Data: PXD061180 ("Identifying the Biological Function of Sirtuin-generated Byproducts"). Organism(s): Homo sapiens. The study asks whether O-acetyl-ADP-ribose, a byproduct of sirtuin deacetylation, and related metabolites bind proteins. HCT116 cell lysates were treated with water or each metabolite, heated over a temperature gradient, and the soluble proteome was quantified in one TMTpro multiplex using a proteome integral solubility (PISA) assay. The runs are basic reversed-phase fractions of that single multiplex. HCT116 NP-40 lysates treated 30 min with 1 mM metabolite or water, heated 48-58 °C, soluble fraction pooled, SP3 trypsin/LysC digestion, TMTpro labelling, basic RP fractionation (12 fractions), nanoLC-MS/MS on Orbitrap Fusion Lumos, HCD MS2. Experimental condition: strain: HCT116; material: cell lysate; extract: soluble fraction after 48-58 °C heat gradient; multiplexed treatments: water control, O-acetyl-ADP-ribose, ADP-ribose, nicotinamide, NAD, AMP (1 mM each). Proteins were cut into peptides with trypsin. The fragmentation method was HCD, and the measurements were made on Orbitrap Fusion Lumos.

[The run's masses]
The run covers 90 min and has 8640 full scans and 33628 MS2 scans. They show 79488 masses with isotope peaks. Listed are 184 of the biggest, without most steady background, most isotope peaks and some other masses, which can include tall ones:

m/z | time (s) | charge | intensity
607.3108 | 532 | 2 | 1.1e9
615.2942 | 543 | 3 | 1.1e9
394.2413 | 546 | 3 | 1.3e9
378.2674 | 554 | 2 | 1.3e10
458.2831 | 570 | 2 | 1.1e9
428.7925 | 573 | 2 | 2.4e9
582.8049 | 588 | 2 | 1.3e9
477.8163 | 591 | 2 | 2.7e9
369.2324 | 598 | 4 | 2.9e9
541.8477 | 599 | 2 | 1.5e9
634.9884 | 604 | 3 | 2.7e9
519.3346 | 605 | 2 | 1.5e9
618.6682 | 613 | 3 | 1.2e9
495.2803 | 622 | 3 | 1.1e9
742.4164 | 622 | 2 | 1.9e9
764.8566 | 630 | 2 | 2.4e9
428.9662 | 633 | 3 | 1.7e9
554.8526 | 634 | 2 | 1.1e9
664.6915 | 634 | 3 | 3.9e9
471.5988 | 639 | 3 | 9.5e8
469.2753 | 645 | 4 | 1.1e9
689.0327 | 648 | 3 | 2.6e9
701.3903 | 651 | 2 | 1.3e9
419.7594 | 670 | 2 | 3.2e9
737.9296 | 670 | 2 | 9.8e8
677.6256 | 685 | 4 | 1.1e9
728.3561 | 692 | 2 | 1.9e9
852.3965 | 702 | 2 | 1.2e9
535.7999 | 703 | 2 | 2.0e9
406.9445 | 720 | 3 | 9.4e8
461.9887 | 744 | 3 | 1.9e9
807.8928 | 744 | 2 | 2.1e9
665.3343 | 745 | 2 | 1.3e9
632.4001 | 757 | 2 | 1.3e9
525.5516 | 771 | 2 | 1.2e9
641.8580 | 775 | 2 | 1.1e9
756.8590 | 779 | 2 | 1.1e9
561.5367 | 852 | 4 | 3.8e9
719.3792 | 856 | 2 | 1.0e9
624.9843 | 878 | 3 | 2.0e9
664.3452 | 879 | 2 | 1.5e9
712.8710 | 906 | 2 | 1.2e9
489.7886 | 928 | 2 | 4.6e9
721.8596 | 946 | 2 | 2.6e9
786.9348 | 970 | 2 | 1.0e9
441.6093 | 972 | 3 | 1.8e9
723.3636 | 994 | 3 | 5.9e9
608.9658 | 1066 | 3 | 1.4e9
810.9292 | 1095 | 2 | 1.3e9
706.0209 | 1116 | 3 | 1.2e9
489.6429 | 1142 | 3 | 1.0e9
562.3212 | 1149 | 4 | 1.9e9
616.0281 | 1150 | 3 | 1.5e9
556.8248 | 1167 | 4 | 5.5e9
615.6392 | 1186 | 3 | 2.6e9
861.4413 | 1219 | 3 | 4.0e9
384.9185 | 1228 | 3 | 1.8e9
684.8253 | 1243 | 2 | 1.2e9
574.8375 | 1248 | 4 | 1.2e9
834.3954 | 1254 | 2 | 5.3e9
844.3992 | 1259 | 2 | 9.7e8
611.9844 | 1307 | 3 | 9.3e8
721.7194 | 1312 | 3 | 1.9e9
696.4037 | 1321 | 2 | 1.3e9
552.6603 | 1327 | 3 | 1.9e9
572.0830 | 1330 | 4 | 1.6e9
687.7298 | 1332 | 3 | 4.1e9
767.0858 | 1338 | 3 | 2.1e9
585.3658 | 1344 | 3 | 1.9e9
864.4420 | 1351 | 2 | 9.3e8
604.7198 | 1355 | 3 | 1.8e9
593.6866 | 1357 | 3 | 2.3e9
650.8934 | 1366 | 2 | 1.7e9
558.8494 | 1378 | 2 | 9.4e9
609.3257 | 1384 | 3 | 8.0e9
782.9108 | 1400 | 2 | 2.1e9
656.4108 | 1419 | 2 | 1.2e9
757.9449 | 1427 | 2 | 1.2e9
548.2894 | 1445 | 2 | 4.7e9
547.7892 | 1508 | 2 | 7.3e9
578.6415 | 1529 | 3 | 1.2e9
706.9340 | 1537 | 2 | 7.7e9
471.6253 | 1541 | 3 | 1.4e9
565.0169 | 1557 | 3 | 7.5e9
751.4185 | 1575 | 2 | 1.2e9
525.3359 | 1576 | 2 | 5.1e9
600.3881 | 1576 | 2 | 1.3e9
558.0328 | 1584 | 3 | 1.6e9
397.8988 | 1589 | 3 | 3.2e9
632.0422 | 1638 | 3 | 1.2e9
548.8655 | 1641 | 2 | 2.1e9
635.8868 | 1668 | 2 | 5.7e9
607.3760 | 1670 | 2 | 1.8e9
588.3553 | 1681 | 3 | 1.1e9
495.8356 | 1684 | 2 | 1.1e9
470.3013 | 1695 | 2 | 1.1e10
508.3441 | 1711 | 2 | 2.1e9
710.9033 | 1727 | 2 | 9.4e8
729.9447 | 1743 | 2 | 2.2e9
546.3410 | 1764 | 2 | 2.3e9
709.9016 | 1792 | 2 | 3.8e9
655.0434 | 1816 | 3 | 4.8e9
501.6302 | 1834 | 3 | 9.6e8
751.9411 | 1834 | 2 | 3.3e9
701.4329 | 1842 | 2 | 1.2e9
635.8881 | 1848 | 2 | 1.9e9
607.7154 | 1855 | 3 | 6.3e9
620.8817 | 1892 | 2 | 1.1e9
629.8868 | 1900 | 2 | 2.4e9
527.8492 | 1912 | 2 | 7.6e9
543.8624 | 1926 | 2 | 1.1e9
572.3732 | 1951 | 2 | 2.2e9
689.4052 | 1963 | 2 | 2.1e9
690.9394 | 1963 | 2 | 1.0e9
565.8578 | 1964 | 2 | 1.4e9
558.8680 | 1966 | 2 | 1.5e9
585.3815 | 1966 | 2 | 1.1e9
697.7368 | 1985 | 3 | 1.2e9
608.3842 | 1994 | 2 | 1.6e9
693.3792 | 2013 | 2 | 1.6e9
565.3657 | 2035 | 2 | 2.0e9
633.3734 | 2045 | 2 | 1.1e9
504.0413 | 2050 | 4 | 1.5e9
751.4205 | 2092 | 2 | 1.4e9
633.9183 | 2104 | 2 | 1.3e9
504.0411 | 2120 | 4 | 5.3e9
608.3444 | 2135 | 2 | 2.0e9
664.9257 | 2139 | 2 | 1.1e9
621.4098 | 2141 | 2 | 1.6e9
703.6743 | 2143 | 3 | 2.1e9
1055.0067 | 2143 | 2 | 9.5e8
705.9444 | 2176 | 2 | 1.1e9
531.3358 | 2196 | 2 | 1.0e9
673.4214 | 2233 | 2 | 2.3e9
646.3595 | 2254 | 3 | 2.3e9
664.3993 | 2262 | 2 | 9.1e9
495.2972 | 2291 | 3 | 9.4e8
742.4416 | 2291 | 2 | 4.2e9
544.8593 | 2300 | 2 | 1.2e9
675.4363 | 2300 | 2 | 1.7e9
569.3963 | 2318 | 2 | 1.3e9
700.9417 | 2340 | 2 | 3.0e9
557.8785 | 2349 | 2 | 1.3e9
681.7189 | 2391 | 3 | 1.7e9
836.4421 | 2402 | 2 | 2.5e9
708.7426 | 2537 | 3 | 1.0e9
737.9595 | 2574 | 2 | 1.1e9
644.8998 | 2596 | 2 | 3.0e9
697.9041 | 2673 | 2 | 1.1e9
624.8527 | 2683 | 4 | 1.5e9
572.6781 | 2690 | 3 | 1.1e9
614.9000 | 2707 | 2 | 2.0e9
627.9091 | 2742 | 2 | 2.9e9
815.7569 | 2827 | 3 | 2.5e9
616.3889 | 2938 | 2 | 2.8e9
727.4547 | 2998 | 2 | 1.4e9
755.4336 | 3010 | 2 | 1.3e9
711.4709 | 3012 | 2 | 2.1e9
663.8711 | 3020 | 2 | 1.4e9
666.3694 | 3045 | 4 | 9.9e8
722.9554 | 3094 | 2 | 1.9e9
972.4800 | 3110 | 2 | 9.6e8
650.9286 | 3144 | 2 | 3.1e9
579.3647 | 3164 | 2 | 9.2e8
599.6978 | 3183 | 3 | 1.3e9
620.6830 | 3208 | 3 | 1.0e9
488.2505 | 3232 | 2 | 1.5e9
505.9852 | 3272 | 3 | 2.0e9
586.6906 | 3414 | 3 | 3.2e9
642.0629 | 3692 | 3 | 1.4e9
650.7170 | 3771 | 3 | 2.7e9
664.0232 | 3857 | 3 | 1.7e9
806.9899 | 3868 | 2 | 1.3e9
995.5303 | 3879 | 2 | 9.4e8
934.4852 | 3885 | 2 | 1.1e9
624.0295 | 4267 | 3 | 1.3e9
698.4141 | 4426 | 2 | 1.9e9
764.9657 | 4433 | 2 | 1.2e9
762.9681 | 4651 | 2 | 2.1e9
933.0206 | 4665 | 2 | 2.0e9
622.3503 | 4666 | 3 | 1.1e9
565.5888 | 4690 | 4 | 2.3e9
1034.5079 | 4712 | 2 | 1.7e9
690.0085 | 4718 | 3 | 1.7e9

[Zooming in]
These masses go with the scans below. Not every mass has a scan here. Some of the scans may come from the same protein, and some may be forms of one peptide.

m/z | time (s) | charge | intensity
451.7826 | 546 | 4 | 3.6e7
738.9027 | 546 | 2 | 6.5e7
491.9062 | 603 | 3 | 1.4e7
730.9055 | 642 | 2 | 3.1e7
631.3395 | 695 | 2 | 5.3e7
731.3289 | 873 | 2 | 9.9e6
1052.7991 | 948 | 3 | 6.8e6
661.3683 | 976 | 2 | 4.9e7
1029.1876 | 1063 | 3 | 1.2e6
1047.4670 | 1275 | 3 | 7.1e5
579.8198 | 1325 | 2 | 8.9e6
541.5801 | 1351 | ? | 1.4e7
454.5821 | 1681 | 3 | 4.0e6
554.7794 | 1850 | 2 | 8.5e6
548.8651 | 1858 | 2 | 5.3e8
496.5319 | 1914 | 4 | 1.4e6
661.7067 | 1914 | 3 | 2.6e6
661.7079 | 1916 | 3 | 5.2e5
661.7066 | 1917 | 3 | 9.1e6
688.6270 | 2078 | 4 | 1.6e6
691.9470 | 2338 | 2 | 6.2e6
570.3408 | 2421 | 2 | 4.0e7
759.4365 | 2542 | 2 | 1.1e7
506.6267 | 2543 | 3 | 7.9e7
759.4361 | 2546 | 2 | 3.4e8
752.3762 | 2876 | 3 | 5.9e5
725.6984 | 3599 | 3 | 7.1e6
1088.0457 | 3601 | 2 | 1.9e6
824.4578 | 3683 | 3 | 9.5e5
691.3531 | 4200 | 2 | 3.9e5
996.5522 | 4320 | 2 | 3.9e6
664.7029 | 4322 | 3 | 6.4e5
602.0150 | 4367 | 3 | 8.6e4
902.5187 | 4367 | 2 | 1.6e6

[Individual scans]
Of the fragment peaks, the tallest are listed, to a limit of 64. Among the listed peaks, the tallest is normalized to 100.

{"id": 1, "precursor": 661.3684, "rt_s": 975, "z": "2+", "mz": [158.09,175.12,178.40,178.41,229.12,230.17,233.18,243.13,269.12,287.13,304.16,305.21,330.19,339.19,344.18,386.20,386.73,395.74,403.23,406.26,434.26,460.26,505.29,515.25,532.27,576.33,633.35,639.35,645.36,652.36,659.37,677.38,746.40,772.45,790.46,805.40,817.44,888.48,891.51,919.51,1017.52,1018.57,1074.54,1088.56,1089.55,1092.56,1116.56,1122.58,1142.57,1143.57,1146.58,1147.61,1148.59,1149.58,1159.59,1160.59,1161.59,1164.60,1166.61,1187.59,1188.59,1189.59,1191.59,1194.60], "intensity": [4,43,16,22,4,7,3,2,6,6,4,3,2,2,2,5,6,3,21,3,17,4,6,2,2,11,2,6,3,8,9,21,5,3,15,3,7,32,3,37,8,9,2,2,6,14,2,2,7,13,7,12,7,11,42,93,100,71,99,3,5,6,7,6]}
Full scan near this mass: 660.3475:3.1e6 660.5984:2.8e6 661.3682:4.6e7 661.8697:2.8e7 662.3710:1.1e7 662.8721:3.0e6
Peptide: (+304.21)-EAATLEVER (confidence 0.99)
From: Hepatoma-derived growth factor (HDGF, P51858)
Fragment matches: 175.12 [y1], 304.16 [y2], 403.23 [y3], 532.27 [y4], 645.36 [y5], 746.40 [y6], 817.44 [y7], 888.48 [y8], 434.26 [b1], 505.29 [b2], 576.33 [b3], 677.38 [b4], 790.46 [b5], 919.51 [b6], 1018.57 [b7], 1147.61 [b8], 158.09 [y1-NH3], 287.13 [y2-NH3], 386.20 [y3-NH3], 515.25 [y4-NH3], 659.37 [b4-H2O], 772.45 [b5-H2O], 406.26 [a1], 891.51 [a6], 652.36 [precursor-H2O++], 344.18 [internal-TLE], 305.21 [tag ion]

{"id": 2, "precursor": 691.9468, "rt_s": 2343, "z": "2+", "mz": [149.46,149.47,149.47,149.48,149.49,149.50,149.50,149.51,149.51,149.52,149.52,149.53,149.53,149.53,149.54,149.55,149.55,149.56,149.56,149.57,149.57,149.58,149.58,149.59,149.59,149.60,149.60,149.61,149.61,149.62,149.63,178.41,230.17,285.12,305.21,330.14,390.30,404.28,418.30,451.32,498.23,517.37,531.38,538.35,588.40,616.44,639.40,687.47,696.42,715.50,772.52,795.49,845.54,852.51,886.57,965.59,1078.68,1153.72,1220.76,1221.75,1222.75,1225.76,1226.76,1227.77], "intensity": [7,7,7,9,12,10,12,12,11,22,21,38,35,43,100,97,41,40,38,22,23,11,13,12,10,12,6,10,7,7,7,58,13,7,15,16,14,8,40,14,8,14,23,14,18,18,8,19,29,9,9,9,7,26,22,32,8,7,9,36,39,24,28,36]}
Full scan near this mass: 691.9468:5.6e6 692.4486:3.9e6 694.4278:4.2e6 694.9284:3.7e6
Peptide: (+304.21)-LLGVGTSK(+304.21) (confidence 0.99)
From: Ubiquitin-like modifier-activating enzyme 6 (UBA6, A0AVT1)
Fragment matches: 451.32 [y1], 538.35 [y2], 639.40 [y3], 696.42 [y4], 795.49 [y5], 852.51 [y6], 965.59 [y7], 418.30 [b1], 531.38 [b2], 588.40 [b3], 687.47 [b4], 845.54 [b6], 390.30 [a1], 305.21 [tag ion]

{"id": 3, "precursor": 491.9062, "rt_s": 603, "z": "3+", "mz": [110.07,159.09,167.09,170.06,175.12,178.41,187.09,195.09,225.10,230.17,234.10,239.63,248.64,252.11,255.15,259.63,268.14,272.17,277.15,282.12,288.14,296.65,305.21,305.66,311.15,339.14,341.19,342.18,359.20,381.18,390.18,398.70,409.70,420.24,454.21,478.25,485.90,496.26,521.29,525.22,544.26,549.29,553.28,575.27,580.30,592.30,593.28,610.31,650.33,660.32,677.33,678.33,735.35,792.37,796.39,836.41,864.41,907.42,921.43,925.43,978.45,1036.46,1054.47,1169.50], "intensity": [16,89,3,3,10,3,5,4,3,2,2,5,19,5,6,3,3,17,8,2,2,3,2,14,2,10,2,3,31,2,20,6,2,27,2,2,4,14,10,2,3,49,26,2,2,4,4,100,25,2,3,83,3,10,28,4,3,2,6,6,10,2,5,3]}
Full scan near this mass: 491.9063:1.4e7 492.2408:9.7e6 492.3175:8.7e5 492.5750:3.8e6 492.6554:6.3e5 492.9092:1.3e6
Peptide: (+304.21)-DEEWGGHSPR (confidence 0.99)
From: Lipolysis-stimulated lipoprotein receptor (LSR, Q86X29)
Fragment matches: 175.12 [y1], 272.17 [y2], 359.20 [y3], 496.26 [y4], 248.64 [y4++], 553.28 [y5], 277.15 [y5++], 610.31 [y6], 305.66 [y6++], 796.39 [y7], 398.70 [y7++], 925.43 [y8], 1054.47 [y9], 420.24 [b1], 549.29 [b2], 678.33 [b3], 864.41 [b4], 921.43 [b5], 978.45 [b6], 255.15 [y2-NH3], 341.19 [y3-H2O], 342.18 [y3-NH3], 478.25 [y4-H2O], 239.63 [y4-H2O++], 268.14 [y5-H2O++], 592.30 [y6-H2O], 593.28 [y6-NH3], 296.65 [y6-H2O++], 390.18 [y7-NH3++], 907.42 [y8-H2O], 454.21 [y8-H2O++], 1036.46 [y9-H2O], 660.32 [b3-H2O], 521.29 [a2], 650.33 [a3], 836.41 [a4], 485.90 [precursor-H2O+++], 167.09 [internal-GH-CO], 195.09 [internal-GH], 225.10 [internal-HS], 252.11 [internal-GGH], 282.12 [internal-GHS], 339.14 [internal-GGHS], 110.07 [Imm-H], 159.09 [Imm-W], 305.21 [tag ion]

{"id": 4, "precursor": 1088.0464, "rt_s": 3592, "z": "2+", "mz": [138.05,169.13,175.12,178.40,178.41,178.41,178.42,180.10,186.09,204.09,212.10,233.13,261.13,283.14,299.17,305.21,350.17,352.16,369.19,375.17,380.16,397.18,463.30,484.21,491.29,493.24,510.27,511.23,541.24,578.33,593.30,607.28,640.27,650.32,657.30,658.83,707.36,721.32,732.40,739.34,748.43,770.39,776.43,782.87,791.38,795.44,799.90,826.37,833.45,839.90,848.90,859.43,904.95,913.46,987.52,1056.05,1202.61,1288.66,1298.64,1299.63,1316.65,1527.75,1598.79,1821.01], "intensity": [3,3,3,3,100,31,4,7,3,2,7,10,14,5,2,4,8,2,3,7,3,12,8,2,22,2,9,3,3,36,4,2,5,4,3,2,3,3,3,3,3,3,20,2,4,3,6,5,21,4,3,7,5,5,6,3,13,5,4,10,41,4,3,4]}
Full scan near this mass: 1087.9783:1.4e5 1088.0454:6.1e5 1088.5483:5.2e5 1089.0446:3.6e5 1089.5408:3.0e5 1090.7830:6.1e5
Peptide: (+304.21)-WSPTGPGTNNPNANLM(+15.99)LA (confidence 0.99)
From: F-box-like/WD repeat-containing protein TBL1XR1 (TBL1XR1, Q9BZK7)
Fragment matches: 350.17 [y3], 859.43 [y8], 491.29 [b1], 578.33 [b2], 776.43 [b4], 833.45 [b5], 987.52 [b7], 1202.61 [b9], 1316.65 [b10], 1527.75 [b12], 1598.79 [b13], 795.44 [y8-CH4SO], 1298.64 [b10-H2O], 1299.63 [b10-NH3], 463.30 [a1], 748.43 [a4], 1288.66 [a10], 1056.05 [precursor-CH4SO++], 212.10 [internal-GPG], 283.14 [internal-PNA], 299.17 [internal-ANL], 375.17 [internal-NLM(+15.99)], 397.18 [internal-NPNA], 484.21 [internal-PGTNN], 510.27 [internal-PNANL], 657.30 [internal-PNANLM(+15.99)], 305.21 [tag ion]

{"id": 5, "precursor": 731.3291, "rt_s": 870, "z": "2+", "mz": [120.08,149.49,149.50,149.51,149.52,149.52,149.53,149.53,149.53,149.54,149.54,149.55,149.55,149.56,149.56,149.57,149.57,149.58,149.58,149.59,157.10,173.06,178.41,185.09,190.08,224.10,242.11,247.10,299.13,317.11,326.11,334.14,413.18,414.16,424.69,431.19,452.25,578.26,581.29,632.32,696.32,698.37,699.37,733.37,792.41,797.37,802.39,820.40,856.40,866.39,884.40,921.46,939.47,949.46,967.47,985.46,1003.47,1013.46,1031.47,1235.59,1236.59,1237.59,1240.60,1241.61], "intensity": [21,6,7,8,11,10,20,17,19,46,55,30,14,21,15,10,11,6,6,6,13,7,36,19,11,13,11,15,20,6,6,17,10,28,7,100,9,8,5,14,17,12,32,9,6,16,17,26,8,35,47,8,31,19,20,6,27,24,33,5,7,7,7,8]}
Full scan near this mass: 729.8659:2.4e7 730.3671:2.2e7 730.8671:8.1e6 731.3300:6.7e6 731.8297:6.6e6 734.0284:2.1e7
Peptide: (+304.21)-M(+15.99)EDTSFPSGGN (confidence 0.99)
From: Protein enabled homolog (ENAH, Q8N8S7)
Fragment matches: 190.08 [y2], 247.10 [y3], 334.14 [y4], 431.19 [y5], 578.26 [y6], 452.25 [b1], 581.29 [b2], 696.32 [b3], 797.37 [b4], 884.40 [b5], 1031.47 [b6], 173.06 [y2-NH3], 317.11 [y4-NH3], 413.18 [y5-H2O], 414.16 [y5-NH3], 632.32 [b3-CH4SO], 733.37 [b4-CH4SO], 820.40 [b5-CH4SO], 866.39 [b5-H2O], 967.47 [b6-CH4SO], 1013.46 [b6-H2O], 856.40 [a5], 1003.47 [a6], 224.10 [internal-PSG-H2O], 242.11 [internal-PSG], 299.13 [internal-PSGG], 120.08 [Imm-F]

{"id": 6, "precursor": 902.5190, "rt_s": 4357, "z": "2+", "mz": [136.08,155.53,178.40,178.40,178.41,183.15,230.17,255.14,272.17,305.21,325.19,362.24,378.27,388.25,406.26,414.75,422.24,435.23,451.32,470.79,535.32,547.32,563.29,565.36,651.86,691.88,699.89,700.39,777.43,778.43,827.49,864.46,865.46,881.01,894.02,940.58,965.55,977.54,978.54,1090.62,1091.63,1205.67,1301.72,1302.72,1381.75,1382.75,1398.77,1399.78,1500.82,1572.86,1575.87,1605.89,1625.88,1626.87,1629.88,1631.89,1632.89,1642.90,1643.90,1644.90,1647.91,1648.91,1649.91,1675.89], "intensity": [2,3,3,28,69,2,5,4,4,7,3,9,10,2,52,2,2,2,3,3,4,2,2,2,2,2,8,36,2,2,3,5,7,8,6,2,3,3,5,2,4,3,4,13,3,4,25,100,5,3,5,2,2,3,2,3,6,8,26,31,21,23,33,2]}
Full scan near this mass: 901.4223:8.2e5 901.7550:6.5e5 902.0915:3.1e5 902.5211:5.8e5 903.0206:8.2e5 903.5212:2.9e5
Peptide: (+304.21)-TPPNLLSTLQYPR (confidence 0.99)
From: Disabled homolog 2-interacting protein (DAB2IP, Q5VWQ8)
Fragment matches: 272.17 [y2], 435.23 [y3], 563.29 [y4], 777.43 [y6], 864.46 [y7], 977.54 [y8], 1090.62 [y9], 1301.72 [y11], 1398.77 [y12], 699.89 [y12++], 406.26 [b1], 827.49 [b5], 940.58 [b6], 255.14 [y2-NH3], 1381.75 [y12-NH3], 378.27 [a1], 325.19 [internal-PNL], 422.24 [internal-PPNL], 535.32 [internal-PPNLL], 136.08 [Imm-Y], 305.21 [tag ion], 1382.75 [y12-NH3 iso1]

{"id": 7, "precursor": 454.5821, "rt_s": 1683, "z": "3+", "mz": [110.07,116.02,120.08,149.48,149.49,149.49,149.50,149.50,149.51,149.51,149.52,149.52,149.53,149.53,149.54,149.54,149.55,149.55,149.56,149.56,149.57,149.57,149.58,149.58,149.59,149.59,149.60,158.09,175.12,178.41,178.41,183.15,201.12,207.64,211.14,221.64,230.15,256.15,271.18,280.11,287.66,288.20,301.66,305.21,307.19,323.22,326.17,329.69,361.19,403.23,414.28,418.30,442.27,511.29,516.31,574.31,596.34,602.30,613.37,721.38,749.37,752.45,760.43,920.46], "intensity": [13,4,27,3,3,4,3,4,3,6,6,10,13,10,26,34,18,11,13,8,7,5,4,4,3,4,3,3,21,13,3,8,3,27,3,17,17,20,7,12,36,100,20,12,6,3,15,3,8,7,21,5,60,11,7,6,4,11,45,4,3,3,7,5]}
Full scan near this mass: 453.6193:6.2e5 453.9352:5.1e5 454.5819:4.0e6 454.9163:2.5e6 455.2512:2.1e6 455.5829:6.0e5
Peptide: (+304.21)-HC(+57.02)FPLDIR (confidence 0.99)
From: Ubiquitin-like modifier-activating enzyme 6 (UBA6, A0AVT1)
Fragment matches: 175.12 [y1], 288.20 [y2], 403.23 [y3], 516.31 [y4], 613.37 [y5], 307.19 [y5++], 760.43 [y6], 920.46 [y7], 442.27 [b1], 221.64 [b1++], 602.30 [b2], 301.66 [b2++], 749.37 [b3], 158.09 [y1-NH3], 271.18 [y2-NH3], 596.34 [y5-NH3], 414.28 [a1], 574.31 [a2], 721.38 [a3], 183.15 [internal-PL-CO], 211.14 [internal-PL], 326.17 [internal-PLD], 110.07 [Imm-H], 120.08 [Imm-F], 305.21 [tag ion]

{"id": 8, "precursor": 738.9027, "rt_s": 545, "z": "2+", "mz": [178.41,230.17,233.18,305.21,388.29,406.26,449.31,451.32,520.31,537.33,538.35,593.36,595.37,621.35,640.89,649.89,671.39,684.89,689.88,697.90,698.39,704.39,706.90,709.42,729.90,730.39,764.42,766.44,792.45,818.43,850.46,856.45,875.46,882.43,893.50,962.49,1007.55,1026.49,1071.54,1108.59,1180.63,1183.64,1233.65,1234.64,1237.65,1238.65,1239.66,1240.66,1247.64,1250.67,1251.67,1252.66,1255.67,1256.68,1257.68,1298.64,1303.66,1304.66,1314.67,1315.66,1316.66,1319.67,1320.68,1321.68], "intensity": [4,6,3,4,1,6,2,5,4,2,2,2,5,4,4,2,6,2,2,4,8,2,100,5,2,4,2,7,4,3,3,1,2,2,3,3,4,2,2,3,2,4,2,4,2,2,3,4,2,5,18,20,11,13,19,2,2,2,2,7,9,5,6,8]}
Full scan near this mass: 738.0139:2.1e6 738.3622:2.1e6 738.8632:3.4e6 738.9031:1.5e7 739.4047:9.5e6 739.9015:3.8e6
Peptide: (+304.21)-TNTM(+15.99)NGSK(+304.21) (confidence 0.90)
From: Protein enabled homolog (ENAH, Q8N8S7)
Fragment matches: 451.32 [y1], 538.35 [y2], 595.37 [y3], 709.42 [y4], 856.45 [y5], 1071.54 [y7], 406.26 [b1], 520.31 [b2], 621.35 [b3], 882.43 [b5], 1026.49 [b7], 792.45 [y5-CH4SO], 893.50 [y6-CH4SO], 1007.55 [y7-CH4SO], 704.39 [b4-CH4SO], 818.43 [b5-CH4SO], 875.46 [b6-CH4SO], 962.49 [b7-CH4SO], 593.36 [a3], 706.90 [precursor-CH4SO++], 729.90 [precursor-H2O++], 730.39 [precursor-NH3++], 305.21 [tag ion]

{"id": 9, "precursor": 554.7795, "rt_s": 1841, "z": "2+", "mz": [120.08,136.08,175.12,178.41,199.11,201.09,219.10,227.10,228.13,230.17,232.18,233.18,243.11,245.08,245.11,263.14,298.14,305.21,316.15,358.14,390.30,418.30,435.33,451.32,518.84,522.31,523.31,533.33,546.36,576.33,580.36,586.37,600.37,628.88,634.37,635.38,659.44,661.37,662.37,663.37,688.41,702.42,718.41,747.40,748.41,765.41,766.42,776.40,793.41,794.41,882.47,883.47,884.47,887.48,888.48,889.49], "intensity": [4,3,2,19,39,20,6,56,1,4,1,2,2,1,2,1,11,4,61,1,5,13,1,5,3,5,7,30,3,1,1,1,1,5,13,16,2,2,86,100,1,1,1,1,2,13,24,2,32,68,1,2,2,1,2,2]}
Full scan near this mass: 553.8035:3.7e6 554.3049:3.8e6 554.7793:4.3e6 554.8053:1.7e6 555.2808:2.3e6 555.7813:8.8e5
Peptide: (+304.21)-IDEMPEA (confidence 0.90)
From: Hepatoma-derived growth factor (HDGF, P51858)
Fragment matches: 219.10 [y2], 316.15 [y3], 418.30 [b1], 533.33 [b2], 662.37 [b3], 793.41 [b4], 201.09 [y2-H2O], 298.14 [y3-H2O], 390.30 [a1], 634.37 [a3], 765.41 [a4], 358.14 [internal-EMP], 305.21 [tag ion]

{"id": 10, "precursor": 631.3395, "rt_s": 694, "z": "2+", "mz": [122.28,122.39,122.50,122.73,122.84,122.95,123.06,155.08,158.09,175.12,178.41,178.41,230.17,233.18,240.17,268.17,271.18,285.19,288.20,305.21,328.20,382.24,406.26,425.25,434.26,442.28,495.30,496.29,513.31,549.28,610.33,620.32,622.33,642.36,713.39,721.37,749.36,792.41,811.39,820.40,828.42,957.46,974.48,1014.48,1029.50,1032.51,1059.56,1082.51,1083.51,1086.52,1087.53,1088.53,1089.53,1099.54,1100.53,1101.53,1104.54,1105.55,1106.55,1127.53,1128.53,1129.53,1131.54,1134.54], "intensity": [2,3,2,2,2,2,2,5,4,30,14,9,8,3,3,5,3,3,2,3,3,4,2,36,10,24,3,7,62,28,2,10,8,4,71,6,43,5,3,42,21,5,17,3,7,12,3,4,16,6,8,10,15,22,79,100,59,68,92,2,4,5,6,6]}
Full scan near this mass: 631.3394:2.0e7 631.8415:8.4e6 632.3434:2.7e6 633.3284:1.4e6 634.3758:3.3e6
Peptide: (+304.21)-EDAEAPGIR (confidence 0.99)
From: Hepatoma-derived growth factor (HDGF, P51858)
Fragment matches: 175.12 [y1], 288.20 [y2], 442.28 [y4], 513.31 [y5], 642.36 [y6], 713.39 [y7], 828.42 [y8], 434.26 [b1], 549.28 [b2], 620.32 [b3], 749.36 [b4], 820.40 [b5], 974.48 [b7], 158.09 [y1-NH3], 271.18 [y2-NH3], 328.20 [y3-NH3], 425.25 [y4-NH3], 496.29 [y5-NH3], 811.39 [y8-NH3], 406.26 [a1], 721.37 [a4], 792.41 [a5], 622.33 [precursor-H2O++], 155.08 [internal-PG], 268.17 [internal-PGI], 305.21 [tag ion]

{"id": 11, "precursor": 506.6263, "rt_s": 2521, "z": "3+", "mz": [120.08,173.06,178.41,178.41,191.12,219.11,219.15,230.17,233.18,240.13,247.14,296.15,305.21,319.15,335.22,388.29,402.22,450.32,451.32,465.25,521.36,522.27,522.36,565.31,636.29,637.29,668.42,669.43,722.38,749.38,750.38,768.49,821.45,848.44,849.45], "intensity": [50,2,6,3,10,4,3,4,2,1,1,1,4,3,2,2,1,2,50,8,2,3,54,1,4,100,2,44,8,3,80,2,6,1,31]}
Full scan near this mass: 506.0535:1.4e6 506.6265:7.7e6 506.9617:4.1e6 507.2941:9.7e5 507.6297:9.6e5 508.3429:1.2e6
Peptide: (+304.21)-C(+57.02)GDLVFAK(+304.21) (confidence 0.99)
From: Hepatoma-derived growth factor (HDGF, P51858)
Fragment matches: 451.32 [y1], 522.36 [y2], 669.43 [y3], 335.22 [y3++], 768.49 [y4], 465.25 [b1], 522.27 [b2], 637.29 [b3], 750.38 [b4], 849.45 [b5], 722.38 [a4], 821.45 [a5], 173.06 [internal-GD], 191.12 [internal-FA-CO], 219.11 [internal-FA], 219.15 [internal-VF-CO], 247.14 [internal-VF], 120.08 [Imm-F], 305.21 [tag ion]

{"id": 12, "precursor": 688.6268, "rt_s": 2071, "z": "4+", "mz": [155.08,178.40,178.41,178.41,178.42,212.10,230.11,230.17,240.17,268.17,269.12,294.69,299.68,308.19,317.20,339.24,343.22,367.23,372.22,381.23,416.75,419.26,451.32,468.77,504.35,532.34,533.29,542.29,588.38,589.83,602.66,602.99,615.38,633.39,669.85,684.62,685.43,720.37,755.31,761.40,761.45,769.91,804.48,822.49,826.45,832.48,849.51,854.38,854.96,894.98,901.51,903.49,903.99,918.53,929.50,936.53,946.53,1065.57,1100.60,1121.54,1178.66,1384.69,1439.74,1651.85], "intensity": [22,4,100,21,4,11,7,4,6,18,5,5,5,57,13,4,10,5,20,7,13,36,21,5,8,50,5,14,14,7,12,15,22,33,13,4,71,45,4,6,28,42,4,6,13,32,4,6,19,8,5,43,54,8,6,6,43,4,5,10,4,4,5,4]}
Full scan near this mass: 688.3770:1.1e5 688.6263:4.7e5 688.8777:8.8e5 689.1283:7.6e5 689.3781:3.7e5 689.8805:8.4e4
Peptide: (+304.21)-NITQANPGIVTC(+57.02)LENHPHK(+304.21) (confidence 0.99)
From: Ubiquitin-like modifier-activating enzyme 6 (UBA6, A0AVT1)
Fragment matches: 451.32 [y1], 588.38 [y2], 294.69 [y2++], 685.43 [y3], 343.22 [y3++], 822.49 [y4], 936.53 [y5], 468.77 [y5++], 1065.57 [y6], 533.29 [y6++], 1178.66 [y7], 589.83 [y7++], 669.85 [y8++], 1439.74 [y9], 720.37 [y9++], 769.91 [y10++], 826.45 [y11++], 854.96 [y12++], 903.49 [y13++], 602.66 [y13+++], 419.26 [b1], 532.34 [b2], 633.39 [b3], 761.45 [b4], 832.48 [b5], 946.53 [b6], 1100.60 [b8], 804.48 [y4-H2O], 761.40 [y10-NH3++], 894.98 [y13-NH3++], 615.38 [b3-H2O], 929.50 [b6-NH3], 504.35 [a2], 918.53 [a6], 155.08 [internal-PG], 212.10 [internal-NP], 230.11 [internal-TQ], 268.17 [internal-PGI], 269.12 [internal-NPG], 367.23 [internal-PGIV], 602.99 [y13+++ iso1], 903.99 [y13++ iso1]

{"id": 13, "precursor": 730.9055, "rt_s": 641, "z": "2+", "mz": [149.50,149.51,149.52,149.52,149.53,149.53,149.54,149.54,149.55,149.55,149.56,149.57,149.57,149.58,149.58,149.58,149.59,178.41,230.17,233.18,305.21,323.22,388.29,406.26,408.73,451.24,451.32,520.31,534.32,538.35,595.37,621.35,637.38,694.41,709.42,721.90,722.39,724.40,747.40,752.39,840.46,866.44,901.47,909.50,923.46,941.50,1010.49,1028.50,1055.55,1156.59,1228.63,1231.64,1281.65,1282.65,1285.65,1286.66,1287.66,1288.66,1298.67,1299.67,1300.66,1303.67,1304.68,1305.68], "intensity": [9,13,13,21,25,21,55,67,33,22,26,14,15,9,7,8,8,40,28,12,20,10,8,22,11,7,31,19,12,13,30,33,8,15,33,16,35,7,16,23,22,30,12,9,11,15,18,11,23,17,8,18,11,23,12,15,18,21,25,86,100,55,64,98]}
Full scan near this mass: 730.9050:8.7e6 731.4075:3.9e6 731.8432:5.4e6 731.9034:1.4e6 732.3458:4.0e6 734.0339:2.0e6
Against scan 8, the neutral mass is about 15.99 Da lighter. Shared peaks include scan 8's b1, b2, b3, y1, y2, y3 and y4. Shifted by that mass: that scan's b5 to 866.44, b7 to 1010.49, y5 to 840.46, y7 to 1055.55.
Peptide: (+304.21)-TNTMNGSK(+304.21) (confidence 0.99)
From: Protein enabled homolog (ENAH, Q8N8S7)
Fragment matches: 451.32 [y1], 538.35 [y2], 595.37 [y3], 709.42 [y4], 840.46 [y5], 941.50 [y6], 1055.55 [y7], 406.26 [b1], 520.31 [b2], 621.35 [b3], 752.39 [b4], 866.44 [b5], 923.46 [b6], 1010.49 [b7], 724.40 [a4], 721.90 [precursor-H2O++], 722.39 [precursor-NH3++], 305.21 [tag ion]

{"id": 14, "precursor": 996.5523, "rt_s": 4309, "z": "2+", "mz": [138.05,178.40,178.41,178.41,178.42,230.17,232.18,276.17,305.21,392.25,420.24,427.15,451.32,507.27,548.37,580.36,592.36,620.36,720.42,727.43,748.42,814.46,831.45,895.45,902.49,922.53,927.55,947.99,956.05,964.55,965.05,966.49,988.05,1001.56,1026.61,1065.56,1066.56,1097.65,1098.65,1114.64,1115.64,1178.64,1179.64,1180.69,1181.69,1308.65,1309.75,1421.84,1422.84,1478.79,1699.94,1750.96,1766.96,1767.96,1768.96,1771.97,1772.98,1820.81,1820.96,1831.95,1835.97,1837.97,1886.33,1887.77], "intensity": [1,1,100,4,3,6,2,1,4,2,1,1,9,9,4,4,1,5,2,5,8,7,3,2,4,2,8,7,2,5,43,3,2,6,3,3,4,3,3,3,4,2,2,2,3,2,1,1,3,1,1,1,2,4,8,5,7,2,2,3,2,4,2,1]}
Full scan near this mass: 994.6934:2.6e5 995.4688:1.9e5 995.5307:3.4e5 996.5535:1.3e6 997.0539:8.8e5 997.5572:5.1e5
Peptide: (+304.21)-SDLQM(+15.99)AVLSFEK(+304.21) (confidence 0.99)
From: Ubiquitin-like modifier-activating enzyme 6 (UBA6, A0AVT1)
Fragment matches: 451.32 [y1], 580.36 [y2], 727.43 [y3], 814.46 [y4], 927.55 [y5], 1026.61 [y6], 1097.65 [y7], 392.25 [b1], 507.27 [b2], 620.36 [b3], 748.42 [b4], 895.45 [b5], 966.49 [b6], 1065.56 [b7], 1178.64 [b8], 1180.69 [y8-CH4SO], 1421.84 [y10-CH4SO], 831.45 [b5-CH4SO], 902.49 [b6-CH4SO], 1001.56 [b7-CH4SO], 1114.64 [b8-CH4SO], 592.36 [a3], 720.42 [a4], 964.55 [precursor-CH4SO++], 988.05 [precursor-NH3++], 305.21 [tag ion], 1066.56 [b7 iso1], 1098.65 [y7 iso1], 1115.64 [b8-CH4SO iso1], 1179.64 [b8 iso1], 1181.69 [y8-CH4SO iso1]

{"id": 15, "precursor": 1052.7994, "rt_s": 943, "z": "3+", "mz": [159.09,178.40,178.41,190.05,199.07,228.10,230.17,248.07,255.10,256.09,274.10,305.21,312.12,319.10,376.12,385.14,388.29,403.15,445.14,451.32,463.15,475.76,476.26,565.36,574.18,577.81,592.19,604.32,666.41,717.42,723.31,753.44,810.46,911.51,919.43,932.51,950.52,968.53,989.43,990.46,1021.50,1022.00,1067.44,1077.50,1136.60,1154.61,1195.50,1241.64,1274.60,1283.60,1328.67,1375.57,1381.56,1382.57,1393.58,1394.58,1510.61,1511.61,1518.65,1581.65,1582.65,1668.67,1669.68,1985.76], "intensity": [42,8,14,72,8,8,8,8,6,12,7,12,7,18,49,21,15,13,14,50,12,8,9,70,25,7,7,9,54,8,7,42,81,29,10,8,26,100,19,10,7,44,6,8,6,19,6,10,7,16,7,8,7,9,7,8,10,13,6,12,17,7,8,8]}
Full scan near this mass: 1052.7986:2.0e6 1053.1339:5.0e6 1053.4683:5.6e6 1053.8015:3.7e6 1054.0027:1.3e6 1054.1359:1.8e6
Peptide: (+42.01)-M(+15.99)EGSEPVAAHQGEEASC(+57.02)SSWGTGSTNK(+304.21) (confidence 0.99)
From: Ubiquitin-like modifier-activating enzyme 6 (UBA6, A0AVT1)
Fragment matches: 451.32 [y1], 565.36 [y2], 666.41 [y3], 753.44 [y4], 810.46 [y5], 911.51 [y6], 968.53 [y7], 1154.61 [y8], 577.81 [y8++], 1241.64 [y9], 1328.67 [y10], 190.05 [b1], 319.10 [b2], 376.12 [b3], 463.15 [b4], 592.19 [b5], 1067.44 [b10], 1195.50 [b11], 1381.56 [b13], 1510.61 [b14], 1581.65 [b15], 1668.67 [b16], 950.52 [y7-H2O], 475.76 [y7-H2O++], 1136.60 [y8-H2O], 1274.60 [y22-NH3++], 255.10 [b2-CH4SO], 312.12 [b3-CH4SO], 445.14 [b4-H2O], 574.18 [b5-H2O], 1985.76 [b19-NH3], 248.07 [internal-SC(+57.02)], 256.09 [internal-EGS-H2O], 274.10 [internal-EGS], 403.15 [internal-EGSE], 476.26 [internal-PVAAH], 604.32 [internal-PVAAHQ], 159.09 [Imm-W], 305.21 [tag ion], 1382.57 [b13 iso1], 1511.61 [b14 iso1], 1582.65 [b15 iso1], 1669.68 [b16 iso1]

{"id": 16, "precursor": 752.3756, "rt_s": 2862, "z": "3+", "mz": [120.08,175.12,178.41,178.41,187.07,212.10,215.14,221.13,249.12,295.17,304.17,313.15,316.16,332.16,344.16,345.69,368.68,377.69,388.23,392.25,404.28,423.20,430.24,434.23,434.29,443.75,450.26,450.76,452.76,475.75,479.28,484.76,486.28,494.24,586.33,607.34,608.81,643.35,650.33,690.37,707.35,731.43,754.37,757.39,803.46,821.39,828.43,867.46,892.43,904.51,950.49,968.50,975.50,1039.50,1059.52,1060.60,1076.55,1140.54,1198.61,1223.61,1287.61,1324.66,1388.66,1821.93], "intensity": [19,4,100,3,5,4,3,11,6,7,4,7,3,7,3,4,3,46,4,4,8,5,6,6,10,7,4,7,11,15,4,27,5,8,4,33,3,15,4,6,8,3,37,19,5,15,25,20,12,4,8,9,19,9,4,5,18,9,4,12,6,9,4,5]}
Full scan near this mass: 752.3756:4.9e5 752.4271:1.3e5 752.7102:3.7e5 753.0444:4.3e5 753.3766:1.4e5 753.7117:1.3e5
Peptide: (+304.21)-SSQM(+15.99)ITFTFANGGVATM(+15.99)R (confidence 0.99)
From: Phosphopentomutase (PGM2, Q96G03)
Fragment matches: 175.12 [y1], 423.20 [y3], 212.10 [y3++], 494.24 [y4], 650.33 [y6], 707.35 [y7], 821.39 [y8], 892.43 [y9], 1039.50 [y10], 1140.54 [y11], 1287.61 [y12], 1388.66 [y13], 392.25 [b1], 479.28 [b2], 607.34 [b3], 754.37 [b4], 867.46 [b5], 968.50 [b6], 430.24 [y4-CH4SO], 586.33 [y6-CH4SO], 643.35 [y7-CH4SO], 757.39 [y8-CH4SO], 828.43 [y9-CH4SO], 975.50 [y10-CH4SO], 1076.55 [y11-CH4SO], 1223.61 [y12-CH4SO], 1324.66 [y13-CH4SO], 690.37 [b4-CH4SO], 803.46 [b5-CH4SO], 904.51 [b6-CH4SO], 950.49 [b6-H2O], 1198.61 [b8-H2O], 120.08 [Imm-F]

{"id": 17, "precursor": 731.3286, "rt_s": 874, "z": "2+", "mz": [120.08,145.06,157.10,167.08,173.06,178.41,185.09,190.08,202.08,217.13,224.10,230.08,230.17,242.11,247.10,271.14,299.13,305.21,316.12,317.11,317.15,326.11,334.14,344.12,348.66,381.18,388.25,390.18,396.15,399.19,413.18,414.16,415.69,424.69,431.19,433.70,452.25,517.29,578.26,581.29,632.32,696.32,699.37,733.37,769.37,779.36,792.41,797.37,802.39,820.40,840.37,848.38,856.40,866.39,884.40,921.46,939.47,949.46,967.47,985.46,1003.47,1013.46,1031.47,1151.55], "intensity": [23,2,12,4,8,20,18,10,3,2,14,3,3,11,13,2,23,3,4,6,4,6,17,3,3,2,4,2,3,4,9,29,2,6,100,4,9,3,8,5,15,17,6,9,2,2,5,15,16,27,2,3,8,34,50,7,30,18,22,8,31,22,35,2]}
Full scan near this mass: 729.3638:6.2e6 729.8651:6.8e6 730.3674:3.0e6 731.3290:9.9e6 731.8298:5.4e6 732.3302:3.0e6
Same precursor as scan 5 and at about the same time. Recurring here: scan 5's b4, b5, b6, y2, y3, y4, y5 and y6.
Peptide: (+304.21)-M(+15.99)EDTSFPSGGN (confidence 0.99)
From: Protein enabled homolog (ENAH, Q8N8S7)
Fragment matches: 190.08 [y2], 247.10 [y3], 334.14 [y4], 431.19 [y5], 578.26 [y6], 452.25 [b1], 581.29 [b2], 696.32 [b3], 797.37 [b4], 884.40 [b5], 1031.47 [b6], 173.06 [y2-NH3], 230.08 [y3-NH3], 316.12 [y4-H2O], 317.11 [y4-NH3], 413.18 [y5-H2O], 414.16 [y5-NH3], 517.29 [b2-CH4SO], 632.32 [b3-CH4SO], 733.37 [b4-CH4SO], 779.36 [b4-H2O], 820.40 [b5-CH4SO], 866.39 [b5-H2O], 967.47 [b6-CH4SO], 1013.46 [b6-H2O], 1151.55 [b8-CH4SO], 769.37 [a4], 856.40 [a5], 1003.47 [a6], 145.06 [internal-SG], 157.10 [internal-PS-CO], 167.08 [internal-PS-H2O], 185.09 [internal-PS], 202.08 [internal-SGG], 224.10 [internal-PSG-H2O], 242.11 [internal-PSG], 299.13 [internal-PSGG], 120.08 [Imm-F], 305.21 [tag ion]

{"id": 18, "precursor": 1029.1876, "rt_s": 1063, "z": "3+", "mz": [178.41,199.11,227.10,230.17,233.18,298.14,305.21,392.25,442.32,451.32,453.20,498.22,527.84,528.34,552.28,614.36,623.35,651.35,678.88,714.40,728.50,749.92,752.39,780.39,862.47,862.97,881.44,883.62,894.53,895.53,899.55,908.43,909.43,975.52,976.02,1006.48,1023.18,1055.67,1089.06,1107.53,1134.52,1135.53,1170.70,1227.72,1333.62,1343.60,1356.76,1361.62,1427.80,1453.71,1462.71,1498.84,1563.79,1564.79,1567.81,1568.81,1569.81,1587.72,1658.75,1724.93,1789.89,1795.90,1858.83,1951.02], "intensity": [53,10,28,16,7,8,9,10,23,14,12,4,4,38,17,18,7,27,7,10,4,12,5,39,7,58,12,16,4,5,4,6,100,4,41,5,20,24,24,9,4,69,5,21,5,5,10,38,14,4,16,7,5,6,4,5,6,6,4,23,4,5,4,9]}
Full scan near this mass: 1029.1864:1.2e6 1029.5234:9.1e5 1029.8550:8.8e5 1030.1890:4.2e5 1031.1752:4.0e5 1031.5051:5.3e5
Peptide: (+304.21)-SC(+57.02)VEEPEPEPEAAEGDGDK(+304.21)K(+304.21) (confidence 0.99)
From: Hepatoma-derived growth factor (HDGF, P51858)
Fragment matches: 451.32 [y1], 883.62 [y2], 442.32 [y2++], 1055.67 [y4], 528.34 [y4++], 1170.70 [y5], 1227.72 [y6], 614.36 [y6++], 1356.76 [y7], 678.88 [y7++], 1427.80 [y8], 714.40 [y8++], 1498.84 [y9], 749.92 [y9++], 1724.93 [y11], 862.97 [y11++], 1951.02 [y13], 976.02 [y13++], 1089.06 [y15++], 392.25 [b1], 552.28 [b2], 651.35 [b3], 780.39 [b4], 909.43 [b5], 1006.48 [b6], 1135.53 [b7], 1361.62 [b9], 1587.72 [b11], 1658.75 [b12], 1858.83 [b14], 1343.60 [b9-H2O], 623.35 [a3], 752.39 [a4], 881.44 [a5], 1107.53 [a7], 1333.62 [a9], 1023.18 [precursor-H2O+++], 199.11 [internal-EP-CO], 227.10 [internal-EP], 298.14 [internal-PEA], 453.20 [internal-EPEP], 498.22 [internal-PEAAE], 305.21 [tag ion]

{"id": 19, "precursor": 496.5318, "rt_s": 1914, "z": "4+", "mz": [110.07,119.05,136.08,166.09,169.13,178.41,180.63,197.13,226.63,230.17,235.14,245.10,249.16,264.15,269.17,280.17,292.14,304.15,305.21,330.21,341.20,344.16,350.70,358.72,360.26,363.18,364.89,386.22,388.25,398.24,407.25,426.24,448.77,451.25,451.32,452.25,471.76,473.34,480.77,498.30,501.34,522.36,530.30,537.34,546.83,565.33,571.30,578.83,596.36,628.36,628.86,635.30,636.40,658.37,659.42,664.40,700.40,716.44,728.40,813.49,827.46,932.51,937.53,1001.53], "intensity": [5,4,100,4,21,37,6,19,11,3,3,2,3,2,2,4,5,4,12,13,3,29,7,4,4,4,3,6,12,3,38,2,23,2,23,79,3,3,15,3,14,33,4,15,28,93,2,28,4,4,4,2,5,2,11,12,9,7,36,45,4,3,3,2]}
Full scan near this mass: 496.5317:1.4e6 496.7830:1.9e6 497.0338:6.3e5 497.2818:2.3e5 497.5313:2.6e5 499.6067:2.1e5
Peptide: (+304.21)-M(+15.99)LYVPVM(+15.99)PGHAK(+304.21) (confidence 0.99)
From: Ubiquitin-like modifier-activating enzyme 6 (UBA6, A0AVT1)
Fragment matches: 451.32 [y1], 522.36 [y2], 659.42 [y3], 330.21 [y3++], 716.44 [y4], 358.72 [y4++], 813.49 [y5], 407.25 [y5++], 480.77 [y6++], 530.30 [y7++], 578.83 [y8++], 386.22 [y8+++], 628.36 [y9++], 452.25 [b1], 565.33 [b2], 728.40 [b3], 827.46 [b4], 448.77 [y6-CH4SO++], 498.30 [y7-CH4SO++], 546.83 [y8-CH4SO++], 596.36 [y9-CH4SO++], 501.34 [b2-CH4SO], 664.40 [b3-CH4SO], 537.34 [a2], 700.40 [a3], 169.13 [internal-VP-CO], 197.13 [internal-VP], 245.10 [internal-M(+15.99)P], 292.14 [internal-PGH], 344.16 [internal-PVM(+15.99)], 363.18 [internal-PGHA], 635.30 [internal-PVM(+15.99)PGH], 110.07 [Imm-H], 136.08 [Imm-Y], 305.21 [tag ion], 628.86 [y9++ iso1]

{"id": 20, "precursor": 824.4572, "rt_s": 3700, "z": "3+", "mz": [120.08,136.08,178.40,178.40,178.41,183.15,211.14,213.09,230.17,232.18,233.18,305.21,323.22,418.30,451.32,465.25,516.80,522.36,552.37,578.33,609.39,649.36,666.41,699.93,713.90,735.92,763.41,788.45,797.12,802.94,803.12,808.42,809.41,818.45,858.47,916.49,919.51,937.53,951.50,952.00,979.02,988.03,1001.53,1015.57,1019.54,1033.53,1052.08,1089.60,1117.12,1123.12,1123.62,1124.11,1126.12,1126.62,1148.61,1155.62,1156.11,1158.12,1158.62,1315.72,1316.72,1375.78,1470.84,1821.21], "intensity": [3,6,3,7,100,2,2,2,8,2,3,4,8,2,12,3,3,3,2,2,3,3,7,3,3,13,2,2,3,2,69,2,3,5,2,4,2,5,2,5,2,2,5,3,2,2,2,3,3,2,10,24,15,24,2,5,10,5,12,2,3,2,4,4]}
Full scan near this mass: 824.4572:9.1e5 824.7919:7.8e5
Peptide: (+304.21)-C(+57.02)LANLRPLLDSGTM(+15.99)GTK(+304.21) (confidence 0.99)
From: Ubiquitin-like modifier-activating enzyme 6 (UBA6, A0AVT1)
Fragment matches: 451.32 [y1], 552.37 [y2], 609.39 [y3], 1001.53 [y7], 465.25 [b1], 578.33 [b2], 649.36 [b3], 763.41 [b4], 516.80 [b6++], 1470.84 [b10], 735.92 [b10++], 858.47 [b13++], 937.53 [y7-CH4SO], 1375.78 [y11-CH4SO], 1015.57 [b6-NH3], 951.50 [b15-H2O++], 803.12 [precursor-CH4SO+++], 818.45 [precursor-H2O+++], 305.21 [tag ion]

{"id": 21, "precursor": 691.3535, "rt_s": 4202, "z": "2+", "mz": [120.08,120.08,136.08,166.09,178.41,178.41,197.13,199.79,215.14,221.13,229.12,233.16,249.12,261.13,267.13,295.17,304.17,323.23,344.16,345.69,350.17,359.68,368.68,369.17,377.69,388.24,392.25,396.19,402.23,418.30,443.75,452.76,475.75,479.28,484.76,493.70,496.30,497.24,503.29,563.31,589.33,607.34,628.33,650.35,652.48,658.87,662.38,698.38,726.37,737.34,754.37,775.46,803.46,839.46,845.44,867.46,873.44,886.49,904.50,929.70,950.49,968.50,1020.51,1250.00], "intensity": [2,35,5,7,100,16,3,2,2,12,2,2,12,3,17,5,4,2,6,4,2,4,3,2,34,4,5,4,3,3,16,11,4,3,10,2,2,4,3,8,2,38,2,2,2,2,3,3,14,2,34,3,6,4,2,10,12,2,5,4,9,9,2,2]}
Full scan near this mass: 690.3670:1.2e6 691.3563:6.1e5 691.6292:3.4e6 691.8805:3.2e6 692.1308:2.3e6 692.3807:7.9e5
Compared with scan 16, the neutral mass is about 873.41 Da lighter. Shared peaks include scan 16's b1, b2, b3, b4, b5 and b6. Moved by the same mass: scan 16's y10 to 166.09 (y1 here), y11 to 267.13 (y2 here).
Peptide: (+304.21)-SSQM(+15.99)ITFTF (confidence 0.99)
From: Phosphopentomutase (PGM2, Q96G03)
Fragment matches: 166.09 [y1], 267.13 [y2], 628.33 [y5], 392.25 [b1], 479.28 [b2], 607.34 [b3], 754.37 [b4], 867.46 [b5], 968.50 [b6], 249.12 [y2-H2O], 396.19 [y3-H2O], 497.24 [y4-H2O], 589.33 [b3-H2O], 737.34 [b4-NH3], 803.46 [b5-CH4SO], 904.50 [b6-CH4SO], 950.49 [b6-H2O], 726.37 [a4], 839.46 [a5], 350.17 [internal-TFT], 120.08 [Imm-F]

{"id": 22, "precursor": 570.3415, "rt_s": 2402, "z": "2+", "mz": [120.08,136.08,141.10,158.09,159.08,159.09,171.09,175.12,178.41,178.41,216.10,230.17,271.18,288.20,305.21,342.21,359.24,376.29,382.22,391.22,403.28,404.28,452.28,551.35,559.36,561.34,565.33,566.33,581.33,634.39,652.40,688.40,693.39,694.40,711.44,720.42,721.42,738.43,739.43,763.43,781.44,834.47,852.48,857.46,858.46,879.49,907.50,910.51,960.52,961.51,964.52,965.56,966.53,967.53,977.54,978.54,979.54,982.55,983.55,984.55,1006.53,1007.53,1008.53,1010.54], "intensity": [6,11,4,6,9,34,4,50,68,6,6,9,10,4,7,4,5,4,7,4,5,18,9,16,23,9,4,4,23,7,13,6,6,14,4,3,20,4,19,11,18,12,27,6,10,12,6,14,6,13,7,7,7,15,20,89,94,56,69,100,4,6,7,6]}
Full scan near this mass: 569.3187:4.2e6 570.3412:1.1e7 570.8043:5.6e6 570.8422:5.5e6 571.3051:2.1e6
Peptide: (+304.21)-FEISAIR (confidence 0.99)
From: Phosphopentomutase (PGM2, Q96G03)
Fragment matches: 175.12 [y1], 288.20 [y2], 359.24 [y3], 559.36 [y5], 688.40 [y6], 452.28 [b1], 581.33 [b2], 781.44 [b4], 852.48 [b5], 965.56 [b6], 158.09 [y1-NH3], 271.18 [y2-NH3], 342.21 [y3-NH3], 763.43 [b4-H2O], 834.47 [b5-H2O], 561.34 [precursor-H2O++], 120.08 [Imm-F], 305.21 [tag ion]

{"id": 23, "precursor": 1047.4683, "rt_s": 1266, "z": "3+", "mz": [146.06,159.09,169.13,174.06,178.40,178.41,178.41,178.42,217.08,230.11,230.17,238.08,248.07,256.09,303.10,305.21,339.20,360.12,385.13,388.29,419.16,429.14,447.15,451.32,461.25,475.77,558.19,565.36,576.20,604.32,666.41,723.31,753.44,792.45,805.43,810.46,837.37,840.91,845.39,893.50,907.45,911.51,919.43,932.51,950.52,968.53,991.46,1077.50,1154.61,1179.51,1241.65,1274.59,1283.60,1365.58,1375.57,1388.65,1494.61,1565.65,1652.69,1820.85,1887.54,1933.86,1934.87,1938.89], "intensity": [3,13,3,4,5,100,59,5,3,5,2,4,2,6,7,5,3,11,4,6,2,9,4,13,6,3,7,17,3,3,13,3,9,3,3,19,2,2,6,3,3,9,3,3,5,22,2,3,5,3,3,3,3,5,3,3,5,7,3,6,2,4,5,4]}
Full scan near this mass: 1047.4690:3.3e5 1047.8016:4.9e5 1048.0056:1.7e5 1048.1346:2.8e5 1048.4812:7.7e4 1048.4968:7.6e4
Relative to scan 15, this peptide measures about 15.99 Da lighter. The peaks in common include scan 15's y2, y3, y4, y5, y6, y7, y8 and y9. Shifted by that mass: scan 15's b1 to 174.06, b2 to 303.10, b3 to 360.12, b4 to 447.15, b5 to 576.20.
Peptide: (+42.01)-MEGSEPVAAHQGEEASC(+57.02)SSWGTGSTNK(+304.21) (confidence 0.99)
From: Ubiquitin-like modifier-activating enzyme 6 (UBA6, A0AVT1)
Fragment matches: 451.32 [y1], 565.36 [y2], 666.41 [y3], 753.44 [y4], 810.46 [y5], 911.51 [y6], 968.53 [y7], 1154.61 [y8], 1241.65 [y9], 174.06 [b1], 303.10 [b2], 360.12 [b3], 447.15 [b4], 576.20 [b5], 1179.51 [b11], 1365.58 [b13], 1494.61 [b14], 1565.65 [b15], 1652.69 [b16], 792.45 [y5-H2O], 893.50 [y6-H2O], 950.52 [y7-H2O], 475.77 [y7-H2O++], 1274.59 [y22-NH3++], 429.14 [b4-H2O], 558.19 [b5-H2O], 146.06 [a1], 419.16 [a4], 217.08 [internal-SE], 248.07 [internal-SC(+57.02)], 339.20 [internal-PVAA], 604.32 [internal-PVAAHQ], 159.09 [Imm-W], 305.21 [tag ion]

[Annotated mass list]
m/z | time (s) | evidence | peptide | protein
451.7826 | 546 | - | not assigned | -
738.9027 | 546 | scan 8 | (+304.21)-TNTM(+15.99)NGSK(+304.21) | ENAH
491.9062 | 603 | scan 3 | (+304.21)-DEEWGGHSPR | LSR
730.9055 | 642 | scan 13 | (+304.21)-TNTMNGSK(+304.21) | ENAH
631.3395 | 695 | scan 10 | (+304.21)-EDAEAPGIR | HDGF
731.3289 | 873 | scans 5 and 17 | (+304.21)-M(+15.99)EDTSFPSGGN | ENAH
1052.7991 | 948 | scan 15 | (+42.01)-M(+15.99)EGSEPVAAHQGEEASC(+57.02)SSWGTGSTNK(+304.21) | UBA6
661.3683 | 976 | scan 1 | (+304.21)-EAATLEVER | HDGF
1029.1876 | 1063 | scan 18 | (+304.21)-SC(+57.02)VEEPEPEPEAAEGDGDK(+304.21)K(+304.21) | HDGF
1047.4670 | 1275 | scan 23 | (+42.01)-MEGSEPVAAHQGEEASC(+57.02)SSWGTGSTNK(+304.21) | UBA6
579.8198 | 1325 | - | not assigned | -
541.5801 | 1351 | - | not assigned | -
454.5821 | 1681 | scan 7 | (+304.21)-HC(+57.02)FPLDIR | UBA6
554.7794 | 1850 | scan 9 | (+304.21)-IDEMPEA | HDGF
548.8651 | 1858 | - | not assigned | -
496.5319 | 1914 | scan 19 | (+304.21)-M(+15.99)LYVPVM(+15.99)PGHAK(+304.21) | UBA6
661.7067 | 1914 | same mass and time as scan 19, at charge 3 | (+304.21)-M(+15.99)LYVPVM(+15.99)PGHAK(+304.21) | UBA6
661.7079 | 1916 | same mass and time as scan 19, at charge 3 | (+304.21)-M(+15.99)LYVPVM(+15.99)PGHAK(+304.21) | UBA6
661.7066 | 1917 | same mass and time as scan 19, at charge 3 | (+304.21)-M(+15.99)LYVPVM(+15.99)PGHAK(+304.21) | UBA6
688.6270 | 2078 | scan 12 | (+304.21)-NITQANPGIVTC(+57.02)LENHPHK(+304.21) | UBA6
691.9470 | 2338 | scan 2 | (+304.21)-LLGVGTSK(+304.21) | UBA6
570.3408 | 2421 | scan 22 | (+304.21)-FEISAIR | PGM2
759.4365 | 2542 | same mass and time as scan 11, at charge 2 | (+304.21)-C(+57.02)GDLVFAK(+304.21) | HDGF
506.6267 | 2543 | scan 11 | (+304.21)-C(+57.02)GDLVFAK(+304.21) | HDGF
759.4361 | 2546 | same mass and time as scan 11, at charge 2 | (+304.21)-C(+57.02)GDLVFAK(+304.21) | HDGF
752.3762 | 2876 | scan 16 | (+304.21)-SSQM(+15.99)ITFTFANGGVATM(+15.99)R | PGM2
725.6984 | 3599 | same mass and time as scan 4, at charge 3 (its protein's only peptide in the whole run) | (+304.21)-WSPTGPGTNNPNANLM(+15.99)LA | TBL1XR1 (rests on one peptide)
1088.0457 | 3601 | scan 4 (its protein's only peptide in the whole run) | (+304.21)-WSPTGPGTNNPNANLM(+15.99)LA | TBL1XR1 (rests on one peptide)
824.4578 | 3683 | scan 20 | (+304.21)-C(+57.02)LANLRPLLDSGTM(+15.99)GTK(+304.21) | UBA6
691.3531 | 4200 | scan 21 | (+304.21)-SSQM(+15.99)ITFTF | PGM2
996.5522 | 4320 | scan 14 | (+304.21)-SDLQM(+15.99)AVLSFEK(+304.21) | UBA6
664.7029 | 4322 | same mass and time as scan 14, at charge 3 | (+304.21)-SDLQM(+15.99)AVLSFEK(+304.21) | UBA6
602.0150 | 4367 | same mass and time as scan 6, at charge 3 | (+304.21)-TPPNLLSTLQYPR | DAB2IP
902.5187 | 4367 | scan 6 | (+304.21)-TPPNLLSTLQYPR | DAB2IP

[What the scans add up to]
- Scans 1, 9, 10, 11 and 18: 5 peptides of Hepatoma-derived growth factor (HDGF, P51858). These scans cover residues 12-19, 30-36, 107-126, 181-189 and 227-235 of its 240 residues.
- Scans 2, 7, 12, 14, 15, 19, 20 and 23: 7 peptides of Ubiquitin-like modifier-activating enzyme 6 (UBA6, A0AVT1). These scans cover residues 1-27, 220-238, 481-488, 581-597, 720-727, 840-851 and 992-1003 of its 1052 residues.
- Scans 5, 8, 13 and 17: 2 peptides of Protein enabled homolog (ENAH, Q8N8S7). These scans cover residues 407-417 and 500-507 of its 591 residues.
- Scans 16, 21 and 22: 3 peptides of Phosphopentomutase (PGM2, Q96G03). These scans cover residues 513-519 and 541-558 of its 612 residues.